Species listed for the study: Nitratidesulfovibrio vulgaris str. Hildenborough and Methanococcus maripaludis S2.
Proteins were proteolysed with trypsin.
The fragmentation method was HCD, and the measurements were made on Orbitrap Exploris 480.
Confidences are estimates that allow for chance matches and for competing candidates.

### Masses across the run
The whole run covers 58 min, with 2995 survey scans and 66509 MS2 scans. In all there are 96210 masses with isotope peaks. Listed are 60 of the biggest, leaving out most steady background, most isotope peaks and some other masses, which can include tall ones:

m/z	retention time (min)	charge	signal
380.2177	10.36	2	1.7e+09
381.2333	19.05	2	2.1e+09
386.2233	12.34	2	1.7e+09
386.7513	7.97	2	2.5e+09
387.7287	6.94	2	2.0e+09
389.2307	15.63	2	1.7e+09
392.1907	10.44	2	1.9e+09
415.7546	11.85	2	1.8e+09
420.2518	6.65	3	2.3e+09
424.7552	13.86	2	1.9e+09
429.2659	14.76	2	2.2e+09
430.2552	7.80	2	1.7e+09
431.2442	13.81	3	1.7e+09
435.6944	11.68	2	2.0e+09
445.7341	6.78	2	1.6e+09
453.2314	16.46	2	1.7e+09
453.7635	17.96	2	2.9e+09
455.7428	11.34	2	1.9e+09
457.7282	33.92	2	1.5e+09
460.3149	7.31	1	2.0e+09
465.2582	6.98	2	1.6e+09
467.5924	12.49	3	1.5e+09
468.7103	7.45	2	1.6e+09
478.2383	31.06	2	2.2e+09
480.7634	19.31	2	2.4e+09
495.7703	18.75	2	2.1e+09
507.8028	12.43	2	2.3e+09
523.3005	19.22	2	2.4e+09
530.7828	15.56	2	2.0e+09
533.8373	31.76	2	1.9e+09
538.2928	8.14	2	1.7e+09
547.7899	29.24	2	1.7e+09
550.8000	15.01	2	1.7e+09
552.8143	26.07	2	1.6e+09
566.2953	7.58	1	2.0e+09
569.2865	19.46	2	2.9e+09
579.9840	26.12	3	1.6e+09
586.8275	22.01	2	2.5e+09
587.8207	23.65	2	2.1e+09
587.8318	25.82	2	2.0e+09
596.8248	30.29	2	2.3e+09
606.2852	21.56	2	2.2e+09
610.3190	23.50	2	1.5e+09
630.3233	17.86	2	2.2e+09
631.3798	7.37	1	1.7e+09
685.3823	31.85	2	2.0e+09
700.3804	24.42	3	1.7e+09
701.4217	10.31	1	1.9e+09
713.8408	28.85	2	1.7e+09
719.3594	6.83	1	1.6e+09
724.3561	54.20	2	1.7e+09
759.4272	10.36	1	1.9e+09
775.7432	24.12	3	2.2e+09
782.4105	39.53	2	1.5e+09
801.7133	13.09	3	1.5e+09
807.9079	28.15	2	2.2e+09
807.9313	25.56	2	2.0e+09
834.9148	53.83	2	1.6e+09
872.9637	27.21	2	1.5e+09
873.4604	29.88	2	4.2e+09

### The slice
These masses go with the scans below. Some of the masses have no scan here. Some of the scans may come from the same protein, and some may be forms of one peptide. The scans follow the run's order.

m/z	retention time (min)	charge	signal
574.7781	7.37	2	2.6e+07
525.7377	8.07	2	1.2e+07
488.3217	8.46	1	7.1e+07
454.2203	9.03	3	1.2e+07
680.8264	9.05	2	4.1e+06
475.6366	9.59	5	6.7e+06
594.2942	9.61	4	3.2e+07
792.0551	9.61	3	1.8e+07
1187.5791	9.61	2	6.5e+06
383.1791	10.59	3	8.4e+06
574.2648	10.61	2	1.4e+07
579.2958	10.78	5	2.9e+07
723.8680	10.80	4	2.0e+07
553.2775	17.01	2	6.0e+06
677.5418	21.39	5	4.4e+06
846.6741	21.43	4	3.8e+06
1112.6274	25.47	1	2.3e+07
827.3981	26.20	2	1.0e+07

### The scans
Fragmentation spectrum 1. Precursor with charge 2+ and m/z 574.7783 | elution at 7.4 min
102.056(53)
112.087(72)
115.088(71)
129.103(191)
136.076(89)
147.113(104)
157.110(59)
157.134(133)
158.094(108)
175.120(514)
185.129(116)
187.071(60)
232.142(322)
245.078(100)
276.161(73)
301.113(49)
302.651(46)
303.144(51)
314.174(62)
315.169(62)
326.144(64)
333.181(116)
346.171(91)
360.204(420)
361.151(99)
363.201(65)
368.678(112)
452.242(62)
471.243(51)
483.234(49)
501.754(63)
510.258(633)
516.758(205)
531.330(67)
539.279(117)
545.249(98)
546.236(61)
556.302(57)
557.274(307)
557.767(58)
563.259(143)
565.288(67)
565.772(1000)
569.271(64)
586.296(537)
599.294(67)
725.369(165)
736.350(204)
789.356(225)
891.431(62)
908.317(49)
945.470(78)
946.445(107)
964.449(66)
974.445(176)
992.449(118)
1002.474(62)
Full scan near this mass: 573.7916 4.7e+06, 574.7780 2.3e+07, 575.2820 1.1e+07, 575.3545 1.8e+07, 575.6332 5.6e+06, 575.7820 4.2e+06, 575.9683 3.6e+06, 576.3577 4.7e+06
Explained peaks: 175.120 y1, 360.204 y3, 586.296 y5, 510.258 y9²⁺, 187.071 b2, 563.259 b5, 789.356 b7, 974.445 b9, 157.110 y1-H2O, 158.094 y1-NH3, 569.271 y5-NH3, 725.369 y6-NH3, 945.470 y8-NH3, 1002.474 y9-NH3, 545.249 b5-H2O, 546.236 b5-NH3, 102.056 a1, 946.445 a9, 565.772 prec-H2O²⁺, 112.087 imm. R-NH3, 136.076 imm. Y
Ranked matches:
1. EGGYRPEGQR (0.80)
Source protein: Translation initiation factor IF-2 (infB, Q72ER1, Nitratidesulfovibrio vulgaris), if the peptide is right

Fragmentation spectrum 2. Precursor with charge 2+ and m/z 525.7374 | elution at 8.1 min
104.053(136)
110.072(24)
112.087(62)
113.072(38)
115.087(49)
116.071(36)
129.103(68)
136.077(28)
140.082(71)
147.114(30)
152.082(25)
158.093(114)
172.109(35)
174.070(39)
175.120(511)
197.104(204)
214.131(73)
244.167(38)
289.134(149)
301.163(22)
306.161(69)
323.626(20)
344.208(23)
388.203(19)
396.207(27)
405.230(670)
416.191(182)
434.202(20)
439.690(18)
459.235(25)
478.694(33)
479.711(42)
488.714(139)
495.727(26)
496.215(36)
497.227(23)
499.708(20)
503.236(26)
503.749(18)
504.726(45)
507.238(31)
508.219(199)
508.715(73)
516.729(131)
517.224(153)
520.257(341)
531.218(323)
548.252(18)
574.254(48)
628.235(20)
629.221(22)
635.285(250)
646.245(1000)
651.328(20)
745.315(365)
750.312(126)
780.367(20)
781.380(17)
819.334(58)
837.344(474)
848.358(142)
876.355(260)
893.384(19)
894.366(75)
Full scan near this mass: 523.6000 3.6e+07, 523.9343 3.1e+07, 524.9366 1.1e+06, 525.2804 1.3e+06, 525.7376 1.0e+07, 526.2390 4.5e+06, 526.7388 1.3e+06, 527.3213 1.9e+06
Explained peaks: 175.120 y1, 306.161 y2, 405.230 y3, 520.257 y4, 635.285 y5, 750.312 y6, 837.344 y7, 497.227 y8²⁺, 214.131 b2, 301.163 b3, 416.191 b4, 531.218 b5, 646.245 b6, 323.626 b6²⁺, 745.315 b7, 876.355 b8, 158.093 y1-NH3, 289.134 y2-NH3, 388.203 y3-NH3, 819.334 y7-H2O, 488.714 y8-NH3²⁺, 197.104 b2-NH3, 628.235 b6-H2O, 629.221 b6-NH3, 848.358 a8, 516.729 prec-H2O²⁺, 517.224 prec-NH3²⁺, 104.053 imm. M, 112.087 imm. R-NH3
Ranked matches:
1. GRSDDDVMR (0.99)
Source protein: Translation initiation factor IF-2 (infB, Q72ER1, Nitratidesulfovibrio vulgaris)

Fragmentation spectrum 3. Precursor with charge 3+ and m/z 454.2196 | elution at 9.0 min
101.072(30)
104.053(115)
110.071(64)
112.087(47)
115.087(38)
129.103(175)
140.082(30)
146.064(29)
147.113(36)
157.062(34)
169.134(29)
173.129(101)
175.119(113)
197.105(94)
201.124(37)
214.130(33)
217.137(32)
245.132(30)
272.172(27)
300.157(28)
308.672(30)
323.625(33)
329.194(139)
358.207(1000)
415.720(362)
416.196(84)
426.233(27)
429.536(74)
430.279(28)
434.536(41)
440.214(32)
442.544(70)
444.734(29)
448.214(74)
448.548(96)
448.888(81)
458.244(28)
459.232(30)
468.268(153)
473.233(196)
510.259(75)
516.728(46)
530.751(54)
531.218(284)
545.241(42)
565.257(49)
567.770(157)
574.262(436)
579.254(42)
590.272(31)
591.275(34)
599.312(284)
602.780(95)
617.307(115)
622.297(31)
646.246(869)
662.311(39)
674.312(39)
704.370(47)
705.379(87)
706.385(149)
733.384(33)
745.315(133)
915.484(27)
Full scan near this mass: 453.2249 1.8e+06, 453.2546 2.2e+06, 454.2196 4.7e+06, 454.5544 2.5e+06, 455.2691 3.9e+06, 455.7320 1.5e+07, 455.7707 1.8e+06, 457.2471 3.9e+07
Compared with scan 2, the neutral mass is about 310.18 Da heavier. Shared peaks include scan 2's b2, b5, b6, b6²⁺, b7 and y1.
Explained peaks: 175.119 y1, 272.172 y2, 329.194 y3, 308.672 y5²⁺, 358.207 y6²⁺, 415.720 y7²⁺, 473.233 y8²⁺, 530.751 y9²⁺, 574.262 y10²⁺, 214.130 b2, 531.218 b5, 646.246 b6, 323.625 b6²⁺, 745.315 b7, 516.728 b9²⁺, 545.241 b10²⁺, 468.268 y4-NH3, 599.312 y5-NH3, 300.157 y5-NH3²⁺, 565.257 y10-H2O²⁺, 197.105 b2-NH3, 448.214 prec-H2O³⁺, 448.548 prec-NH3³⁺, 104.053 imm. M, 112.087 imm. R-NH3
Ranked matches:
1. GRSDDDVMRGPR (0.99)
Source protein: Translation initiation factor IF-2 (infB, Q72ER1, Nitratidesulfovibrio vulgaris)

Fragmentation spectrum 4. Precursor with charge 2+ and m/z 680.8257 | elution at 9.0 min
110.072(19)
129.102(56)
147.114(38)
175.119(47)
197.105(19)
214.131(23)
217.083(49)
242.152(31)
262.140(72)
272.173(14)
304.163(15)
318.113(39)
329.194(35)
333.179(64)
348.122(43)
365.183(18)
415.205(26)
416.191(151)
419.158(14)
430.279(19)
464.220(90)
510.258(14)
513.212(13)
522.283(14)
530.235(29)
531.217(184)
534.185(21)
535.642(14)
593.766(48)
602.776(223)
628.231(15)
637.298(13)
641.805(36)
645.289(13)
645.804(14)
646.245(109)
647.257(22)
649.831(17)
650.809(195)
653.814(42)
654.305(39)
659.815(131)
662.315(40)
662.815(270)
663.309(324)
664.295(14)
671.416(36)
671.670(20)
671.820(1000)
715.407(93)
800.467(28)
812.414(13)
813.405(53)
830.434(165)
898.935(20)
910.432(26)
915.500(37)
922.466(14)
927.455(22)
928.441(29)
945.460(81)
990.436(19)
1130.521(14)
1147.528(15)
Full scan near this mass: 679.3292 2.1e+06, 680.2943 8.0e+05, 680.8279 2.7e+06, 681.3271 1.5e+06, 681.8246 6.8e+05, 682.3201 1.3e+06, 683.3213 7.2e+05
The same neutral mass as scan 3, at another charge and at about the same time. The peaks in common include scan 3's b2, b5, b6, y1, y2 and y3.
Explained peaks: 175.119 y1, 272.173 y2, 329.194 y3, 715.407 y6, 830.434 y7, 945.460 y8, 1147.528 y10, 214.131 b2, 416.191 b4, 531.217 b5, 646.245 b6, 593.766 b11²⁺, 813.405 y7-NH3, 927.455 y8-H2O, 928.441 y8-NH3, 197.105 b2-NH3, 513.212 b5-H2O, 628.231 b6-H2O, 671.820 prec-H2O²⁺
Ranked matches:
1. GRSDDDVMRGPR (0.99)
Source protein: Translation initiation factor IF-2 (infB, Q72ER1, Nitratidesulfovibrio vulgaris)

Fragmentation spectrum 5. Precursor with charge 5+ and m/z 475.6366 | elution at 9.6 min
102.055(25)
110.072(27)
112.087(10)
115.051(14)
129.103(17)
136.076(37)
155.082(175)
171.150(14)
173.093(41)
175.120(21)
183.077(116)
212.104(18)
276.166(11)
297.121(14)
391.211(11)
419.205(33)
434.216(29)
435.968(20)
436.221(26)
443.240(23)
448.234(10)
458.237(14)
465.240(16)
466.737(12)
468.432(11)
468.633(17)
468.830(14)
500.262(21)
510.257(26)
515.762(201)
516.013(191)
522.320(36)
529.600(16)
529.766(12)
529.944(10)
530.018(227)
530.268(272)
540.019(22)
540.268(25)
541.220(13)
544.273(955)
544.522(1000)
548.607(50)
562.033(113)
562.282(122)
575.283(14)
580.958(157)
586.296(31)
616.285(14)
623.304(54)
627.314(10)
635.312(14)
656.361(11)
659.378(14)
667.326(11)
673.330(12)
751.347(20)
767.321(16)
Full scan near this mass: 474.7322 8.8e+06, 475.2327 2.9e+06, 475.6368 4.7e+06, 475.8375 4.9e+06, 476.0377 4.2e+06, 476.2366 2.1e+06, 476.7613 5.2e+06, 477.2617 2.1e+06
Explained peaks: 175.120 y1, 586.296 y5, 510.257 y9²⁺, 623.304 y11²⁺, 529.600 y14³⁺, 548.607 y15³⁺, 580.958 y16³⁺, 183.077 b2-H2O, 297.121 b4-H2O, 616.285 b6-H2O, 102.055 a1, 173.093 a2, 112.087 imm. R-NH3, 136.076 imm. Y
Ranked matches:
1. EAGGYRPGGQRPEGGYRPEGQR (0.90)
Source protein: Translation initiation factor IF-2 (infB, Q72ER1, Nitratidesulfovibrio vulgaris)

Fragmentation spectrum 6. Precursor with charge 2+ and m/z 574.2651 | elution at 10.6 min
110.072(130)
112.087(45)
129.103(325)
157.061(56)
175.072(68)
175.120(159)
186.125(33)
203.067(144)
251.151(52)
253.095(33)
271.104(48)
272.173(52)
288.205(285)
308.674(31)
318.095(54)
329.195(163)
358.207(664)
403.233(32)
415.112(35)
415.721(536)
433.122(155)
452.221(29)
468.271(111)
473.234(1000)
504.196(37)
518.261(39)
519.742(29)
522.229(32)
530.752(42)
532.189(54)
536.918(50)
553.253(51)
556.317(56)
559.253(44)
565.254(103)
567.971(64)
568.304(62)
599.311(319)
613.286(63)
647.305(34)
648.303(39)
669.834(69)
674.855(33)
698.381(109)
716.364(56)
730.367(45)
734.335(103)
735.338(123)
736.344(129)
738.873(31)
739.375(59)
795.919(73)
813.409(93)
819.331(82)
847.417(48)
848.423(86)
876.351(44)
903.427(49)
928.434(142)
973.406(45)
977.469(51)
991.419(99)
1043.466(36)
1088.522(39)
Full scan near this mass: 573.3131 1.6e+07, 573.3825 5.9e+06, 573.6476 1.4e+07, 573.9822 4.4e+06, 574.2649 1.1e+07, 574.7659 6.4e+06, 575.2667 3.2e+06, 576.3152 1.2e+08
Relative to scan 4, the neutral mass is about 213.12 Da lighter. Recurring here: scan 4's y1, y2 and y3. Moved by the same mass: that scan's b4 to 203.067 (b2 here), b5 to 318.095 (b3 here), b6 to 433.122 (b4 here).
Explained peaks: 175.120 y1, 272.173 y2, 329.195 y3, 308.674 y5²⁺, 358.207 y6²⁺, 415.721 y7²⁺, 473.234 y8²⁺, 530.752 y9²⁺, 203.067 b2, 318.095 b3, 433.122 b4, 532.189 b5, 819.331 b7, 876.351 b8, 973.406 b9, 468.271 y4-NH3, 599.311 y5-NH3, 698.381 y6-NH3, 813.409 y7-NH3, 928.434 y8-NH3, 1043.466 y9-NH3, 522.229 y9-NH3²⁺, 415.112 b4-H2O, 175.072 a2, 504.196 a5, 565.254 prec-H2O²⁺, 112.087 imm. R-NH3
Ranked matches:
1. SDDDVMRGPR (0.99)
Source protein: Translation initiation factor IF-2 (infB, Q72ER1, Nitratidesulfovibrio vulgaris)
Further peaks fit a co-eluting peptide: KLEKNKELSEDDLR [z=3] - 288.205 y2, 403.233 y3, 518.261 y4, 647.305 y5, 734.335 y6, 847.417 y7

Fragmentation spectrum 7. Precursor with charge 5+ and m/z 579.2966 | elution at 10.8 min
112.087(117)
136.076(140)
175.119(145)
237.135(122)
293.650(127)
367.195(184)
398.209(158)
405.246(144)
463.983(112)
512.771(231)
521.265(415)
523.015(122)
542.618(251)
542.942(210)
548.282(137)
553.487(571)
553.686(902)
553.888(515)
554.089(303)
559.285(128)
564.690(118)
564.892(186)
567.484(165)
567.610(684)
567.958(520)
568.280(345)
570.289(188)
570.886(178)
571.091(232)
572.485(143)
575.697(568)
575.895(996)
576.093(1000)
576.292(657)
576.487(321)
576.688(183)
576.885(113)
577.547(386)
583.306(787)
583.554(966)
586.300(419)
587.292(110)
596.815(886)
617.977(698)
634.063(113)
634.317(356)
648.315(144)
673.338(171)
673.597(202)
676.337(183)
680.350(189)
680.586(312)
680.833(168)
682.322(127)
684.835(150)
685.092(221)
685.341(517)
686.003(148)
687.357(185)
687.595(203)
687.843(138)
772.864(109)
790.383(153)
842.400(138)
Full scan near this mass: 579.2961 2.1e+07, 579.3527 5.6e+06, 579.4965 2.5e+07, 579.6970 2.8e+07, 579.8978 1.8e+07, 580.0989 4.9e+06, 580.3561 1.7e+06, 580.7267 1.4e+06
Explained peaks: 175.119 y1, 586.300 y5, 293.650 y5²⁺, 512.771 y10²⁺, 548.282 y11²⁺, 596.815 y12²⁺, 398.209 y12³⁺, 542.618 y16³⁺, 617.977 y18³⁺, 553.487 y27⁵⁺, 521.265 b10²⁺, 634.317 b12²⁺, 772.864 b15²⁺, 567.610 b16³⁺, 685.341 b21³⁺, 568.280 y5-H2O, 682.322 b14-H2O²⁺, 842.400 b16-NH3²⁺, 575.697 prec-H2O⁵⁺, 575.895 prec-NH3⁵⁺, 112.087 imm. R-NH3, 136.076 imm. Y, 553.686 y27⁵⁺ isotope, 553.888 y27⁵⁺ 2nd isotope, 554.089 y27⁵⁺ 3rd isotope, 576.093 prec-NH3⁵⁺ isotope, 576.292 prec-NH3⁵⁺ 2nd isotope
Ranked matches:
1. EGGYRPGAPRPEGGYRPAGGAPRPEGQR (0.90)
Source protein: Translation initiation factor IF-2 (infB, Q72ER1, Nitratidesulfovibrio vulgaris)

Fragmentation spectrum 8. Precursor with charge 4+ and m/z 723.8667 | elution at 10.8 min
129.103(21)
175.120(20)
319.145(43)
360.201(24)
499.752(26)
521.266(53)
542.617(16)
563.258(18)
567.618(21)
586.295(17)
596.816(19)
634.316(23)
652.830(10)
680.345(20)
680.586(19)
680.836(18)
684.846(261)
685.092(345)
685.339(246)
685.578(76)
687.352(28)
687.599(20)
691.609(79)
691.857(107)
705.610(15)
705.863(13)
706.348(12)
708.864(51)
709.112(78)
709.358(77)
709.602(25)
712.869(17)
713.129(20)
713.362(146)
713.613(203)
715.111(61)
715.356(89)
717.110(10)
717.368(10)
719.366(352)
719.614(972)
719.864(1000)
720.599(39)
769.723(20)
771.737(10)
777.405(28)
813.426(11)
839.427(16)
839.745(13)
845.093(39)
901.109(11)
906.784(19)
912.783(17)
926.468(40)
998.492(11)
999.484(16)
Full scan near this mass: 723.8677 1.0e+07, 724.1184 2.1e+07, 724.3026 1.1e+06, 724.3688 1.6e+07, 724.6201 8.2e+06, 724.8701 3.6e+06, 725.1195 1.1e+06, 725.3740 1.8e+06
The same neutral mass as scan 7, in a different charge state and at about the same time. Recurring here: that scan's b10²⁺, b12²⁺, b16³⁺, b21³⁺, y1, y5, y12²⁺ and y16³⁺.
Explained peaks: 175.120 y1, 360.201 y3, 586.295 y5, 596.816 y12²⁺, 813.426 y16²⁺, 542.617 y16³⁺, 926.468 y18²⁺, 777.405 y23³⁺, 691.609 y27⁴⁺, 563.258 b5, 521.266 b10²⁺, 634.316 b12²⁺, 567.618 b16³⁺, 685.339 b21³⁺, 769.723 b23³⁺, 845.093 b25³⁺, 906.784 b27³⁺, 719.366 prec-H2O⁴⁺, 719.614 prec-NH3⁴⁺, 691.857 y27⁴⁺ isotope, 719.864 prec-NH3⁴⁺ isotope
Ranked matches:
1. EGGYRPGAPRPEGGYRPAGGAPRPEGQR (0.90)
Source protein: Translation initiation factor IF-2 (infB, Q72ER1, Nitratidesulfovibrio vulgaris)

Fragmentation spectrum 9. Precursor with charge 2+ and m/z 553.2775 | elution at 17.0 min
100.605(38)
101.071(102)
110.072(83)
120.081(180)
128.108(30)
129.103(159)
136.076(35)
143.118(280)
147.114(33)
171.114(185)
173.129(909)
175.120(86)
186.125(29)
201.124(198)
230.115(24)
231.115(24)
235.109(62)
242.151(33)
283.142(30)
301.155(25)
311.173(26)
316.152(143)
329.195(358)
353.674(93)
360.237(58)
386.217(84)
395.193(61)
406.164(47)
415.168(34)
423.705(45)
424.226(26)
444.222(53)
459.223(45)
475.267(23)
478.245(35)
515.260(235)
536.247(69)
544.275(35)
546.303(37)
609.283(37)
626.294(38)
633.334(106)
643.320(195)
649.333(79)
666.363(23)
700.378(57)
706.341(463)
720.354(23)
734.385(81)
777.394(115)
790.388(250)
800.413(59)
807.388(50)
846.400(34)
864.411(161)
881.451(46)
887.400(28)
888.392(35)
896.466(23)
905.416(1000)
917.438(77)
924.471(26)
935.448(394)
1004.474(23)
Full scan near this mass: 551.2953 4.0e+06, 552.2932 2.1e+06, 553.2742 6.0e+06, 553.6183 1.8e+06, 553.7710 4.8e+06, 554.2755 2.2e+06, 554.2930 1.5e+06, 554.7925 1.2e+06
Explained peaks: 175.120 y1, 329.195 y3, 444.222 y4, 515.260 y5, 643.320 y6, 790.388 y7, 905.416 y8, 201.124 b2, 316.152 b3, 626.294 y6-NH3, 887.400 y8-H2O, 888.392 y8-NH3, 173.129 a2, 101.071 imm. Q, 120.081 imm. F
Ranked matches:
1. TVDFQADGPR (0.90)
Source protein: Translation initiation factor IF-2 (infB, Q72ER1, Nitratidesulfovibrio vulgaris)
Further peaks fit a co-eluting peptide: AVAGTPMATMR [z=2] - 171.114 b2, 242.151 b3, 478.245 y4, 706.341 y6, 807.388 y7, 864.411 y8, 935.448 y9

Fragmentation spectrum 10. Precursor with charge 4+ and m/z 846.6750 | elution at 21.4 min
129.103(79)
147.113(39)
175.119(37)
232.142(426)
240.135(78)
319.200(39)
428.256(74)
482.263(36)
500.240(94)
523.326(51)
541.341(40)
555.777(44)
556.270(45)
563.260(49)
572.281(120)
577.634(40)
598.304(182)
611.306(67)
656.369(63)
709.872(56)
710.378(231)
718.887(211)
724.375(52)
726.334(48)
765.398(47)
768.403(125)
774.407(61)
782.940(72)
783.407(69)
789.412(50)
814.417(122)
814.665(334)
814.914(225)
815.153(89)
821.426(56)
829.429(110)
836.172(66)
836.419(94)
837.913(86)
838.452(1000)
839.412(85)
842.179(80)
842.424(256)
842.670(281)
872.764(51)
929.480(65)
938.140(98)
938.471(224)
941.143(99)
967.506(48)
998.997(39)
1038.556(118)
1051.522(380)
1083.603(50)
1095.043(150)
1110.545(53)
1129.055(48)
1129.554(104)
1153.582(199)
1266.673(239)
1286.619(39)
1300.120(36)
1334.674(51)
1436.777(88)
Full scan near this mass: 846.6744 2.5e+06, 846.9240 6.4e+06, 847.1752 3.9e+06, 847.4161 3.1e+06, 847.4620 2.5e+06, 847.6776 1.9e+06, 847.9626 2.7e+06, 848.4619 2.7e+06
Explained peaks: 175.119 y1, 232.142 y2, 572.281 y6, 768.403 y8, 1110.545 y12, 555.777 y12²⁺, 1095.043 y25²⁺, 941.143 y32³⁺, 814.417 y36⁴⁺, 563.260 b5, 598.304 b12²⁺, 577.634 b18³⁺, 872.764 b29³⁺, 938.140 b31³⁺, 1051.522 b35³⁺, 1129.055 b25-NH3²⁺, 1300.120 b29-NH3²⁺, 842.179 prec-H2O⁴⁺, 842.424 prec-NH3⁴⁺, 814.665 y36⁴⁺ isotope, 814.914 y36⁴⁺ 2nd isotope, 842.670 prec-NH3⁴⁺ isotope, 938.471 b31³⁺ isotope, 1129.554 b25-NH3²⁺ isotope
Ranked matches:
1. EGGYRPAGGPPRPGGAPRPGGFGGAPGGMPVPGADGR (0.60)
Source protein: Translation initiation factor IF-2 (infB, Q72ER1, Nitratidesulfovibrio vulgaris), if the peptide is right

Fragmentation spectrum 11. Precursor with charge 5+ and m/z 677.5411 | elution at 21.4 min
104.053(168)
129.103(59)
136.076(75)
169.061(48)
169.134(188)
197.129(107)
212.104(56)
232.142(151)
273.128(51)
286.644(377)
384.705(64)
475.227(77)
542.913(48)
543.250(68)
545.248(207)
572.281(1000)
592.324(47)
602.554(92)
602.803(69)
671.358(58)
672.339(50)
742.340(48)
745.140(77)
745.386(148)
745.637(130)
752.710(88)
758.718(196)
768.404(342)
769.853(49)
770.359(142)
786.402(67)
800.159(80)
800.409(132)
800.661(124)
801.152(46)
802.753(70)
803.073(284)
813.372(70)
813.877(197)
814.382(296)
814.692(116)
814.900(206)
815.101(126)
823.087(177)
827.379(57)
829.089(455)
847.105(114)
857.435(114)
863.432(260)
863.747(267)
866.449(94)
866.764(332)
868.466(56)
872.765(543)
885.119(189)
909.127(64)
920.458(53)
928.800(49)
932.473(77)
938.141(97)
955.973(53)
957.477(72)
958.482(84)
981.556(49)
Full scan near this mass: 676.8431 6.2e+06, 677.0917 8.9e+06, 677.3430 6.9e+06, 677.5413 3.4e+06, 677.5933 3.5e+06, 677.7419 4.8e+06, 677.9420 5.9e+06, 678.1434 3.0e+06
Explained peaks: 232.142 y2, 475.227 y5, 572.281 y6, 286.644 y6²⁺, 671.358 y7, 768.404 y8, 384.705 y8²⁺, 847.105 y28³⁺, 885.119 y30³⁺, 758.718 b25³⁺, 829.089 b28³⁺, 872.765 b29³⁺, 938.141 b31³⁺, 169.061 b2-H2O, 545.248 b5-H2O, 273.128 b5-H2O²⁺, 770.359 b8-H2O, 827.379 b9-H2O, 857.435 b18-NH3²⁺, 169.134 PV-CO internal, 197.129 PV internal, 212.104 GGP internal, 104.053 imm. M, 136.076 imm. Y
Ranked matches:
1. EGGYRPAGGPPRPGGAPRPGGFGGAPGGMPVPGADGR (0.90)
Source protein: Translation initiation factor IF-2 (infB, Q72ER1, Nitratidesulfovibrio vulgaris)

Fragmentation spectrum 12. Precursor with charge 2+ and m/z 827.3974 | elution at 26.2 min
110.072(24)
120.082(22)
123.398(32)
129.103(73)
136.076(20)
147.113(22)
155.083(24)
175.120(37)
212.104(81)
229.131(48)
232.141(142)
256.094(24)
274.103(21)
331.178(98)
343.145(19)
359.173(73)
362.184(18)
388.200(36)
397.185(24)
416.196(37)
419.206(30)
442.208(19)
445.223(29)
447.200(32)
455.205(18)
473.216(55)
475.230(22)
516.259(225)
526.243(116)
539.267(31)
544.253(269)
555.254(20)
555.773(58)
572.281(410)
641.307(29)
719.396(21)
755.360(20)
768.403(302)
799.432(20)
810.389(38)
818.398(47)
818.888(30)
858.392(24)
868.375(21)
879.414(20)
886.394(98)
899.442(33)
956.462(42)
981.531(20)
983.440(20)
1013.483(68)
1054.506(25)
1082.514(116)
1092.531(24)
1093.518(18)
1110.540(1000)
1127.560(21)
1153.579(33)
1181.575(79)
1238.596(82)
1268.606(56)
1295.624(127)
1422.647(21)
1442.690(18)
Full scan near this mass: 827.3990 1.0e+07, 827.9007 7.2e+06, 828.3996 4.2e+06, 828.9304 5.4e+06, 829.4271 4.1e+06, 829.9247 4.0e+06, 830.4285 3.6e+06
Relative to scan 11, this peptide measures about 1729.89 Da lighter. Shared peaks include that scan's y2, y5, y6 and y8.
Explained peaks: 175.120 y1, 232.141 y2, 475.230 y5, 572.281 y6, 768.403 y8, 899.442 y9, 956.462 y10, 1013.483 y11, 1110.540 y12, 555.773 y12²⁺, 1181.575 y13, 1238.596 y14, 1295.624 y15, 1442.690 y16, 155.083 b2, 212.104 b3, 359.173 b4, 416.196 b5, 473.216 b6, 544.253 b7, 641.307 b8, 755.360 b10, 886.394 b11, 983.440 b12, 1082.514 b13, 1422.647 b17, 555.254 y6-NH3, 1092.531 y12-H2O, 1093.518 y12-NH3, 455.205 b6-H2O, 526.243 b7-H2O, 868.375 b11-H2O, 331.178 a4, 388.200 a5, 445.223 a6, 516.259 a7, 858.392 a11, 818.398 prec-H2O²⁺, 818.888 prec-NH3²⁺, 343.145 PGGM internal, 539.267 PGGMPV internal, 120.082 imm. F
Ranked matches:
1. PGGFGGAPGGMPVPGADGR (0.99)
Source protein: Translation initiation factor IF-2 (infB, Q72ER1, Nitratidesulfovibrio vulgaris)

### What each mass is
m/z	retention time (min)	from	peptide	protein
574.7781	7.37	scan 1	EGGYRPEGQR (uncertain)	infB, if the peptide is right
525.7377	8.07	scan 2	GRSDDDVMR	infB
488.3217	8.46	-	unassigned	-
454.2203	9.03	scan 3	GRSDDDVMRGPR	infB
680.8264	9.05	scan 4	GRSDDDVMRGPR	infB
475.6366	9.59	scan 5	EAGGYRPGGQRPEGGYRPEGQR	infB
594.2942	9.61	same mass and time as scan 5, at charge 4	EAGGYRPGGQRPEGGYRPEGQR	infB
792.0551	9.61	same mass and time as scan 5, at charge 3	EAGGYRPGGQRPEGGYRPEGQR	infB
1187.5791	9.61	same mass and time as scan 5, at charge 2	EAGGYRPGGQRPEGGYRPEGQR	infB
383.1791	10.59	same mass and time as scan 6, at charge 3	SDDDVMRGPR	infB
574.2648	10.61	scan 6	SDDDVMRGPR	infB
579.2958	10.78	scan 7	EGGYRPGAPRPEGGYRPAGGAPRPEGQR	infB
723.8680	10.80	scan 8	EGGYRPGAPRPEGGYRPAGGAPRPEGQR	infB
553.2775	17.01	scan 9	TVDFQADGPR	infB
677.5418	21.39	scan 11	EGGYRPAGGPPRPGGAPRPGGFGGAPGGMPVPGADGR	infB
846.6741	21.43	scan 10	EGGYRPAGGPPRPGGAPRPGGFGGAPGGMPVPGADGR (uncertain)	infB, if the peptide is right
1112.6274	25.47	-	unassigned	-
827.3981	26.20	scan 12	PGGFGGAPGGMPVPGADGR	infB

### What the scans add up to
- Scans 2, 3, 4, 5, 6, 7, 8, 9, 11 and 12: 8 peptides of Translation initiation factor IF-2 (infB, Q72ER1, Nitratidesulfovibrio vulgaris). These scans cover residues 293-314, 375-439 and 453-474 of its 1079 residues. Scans 1 and 10 may belong here too.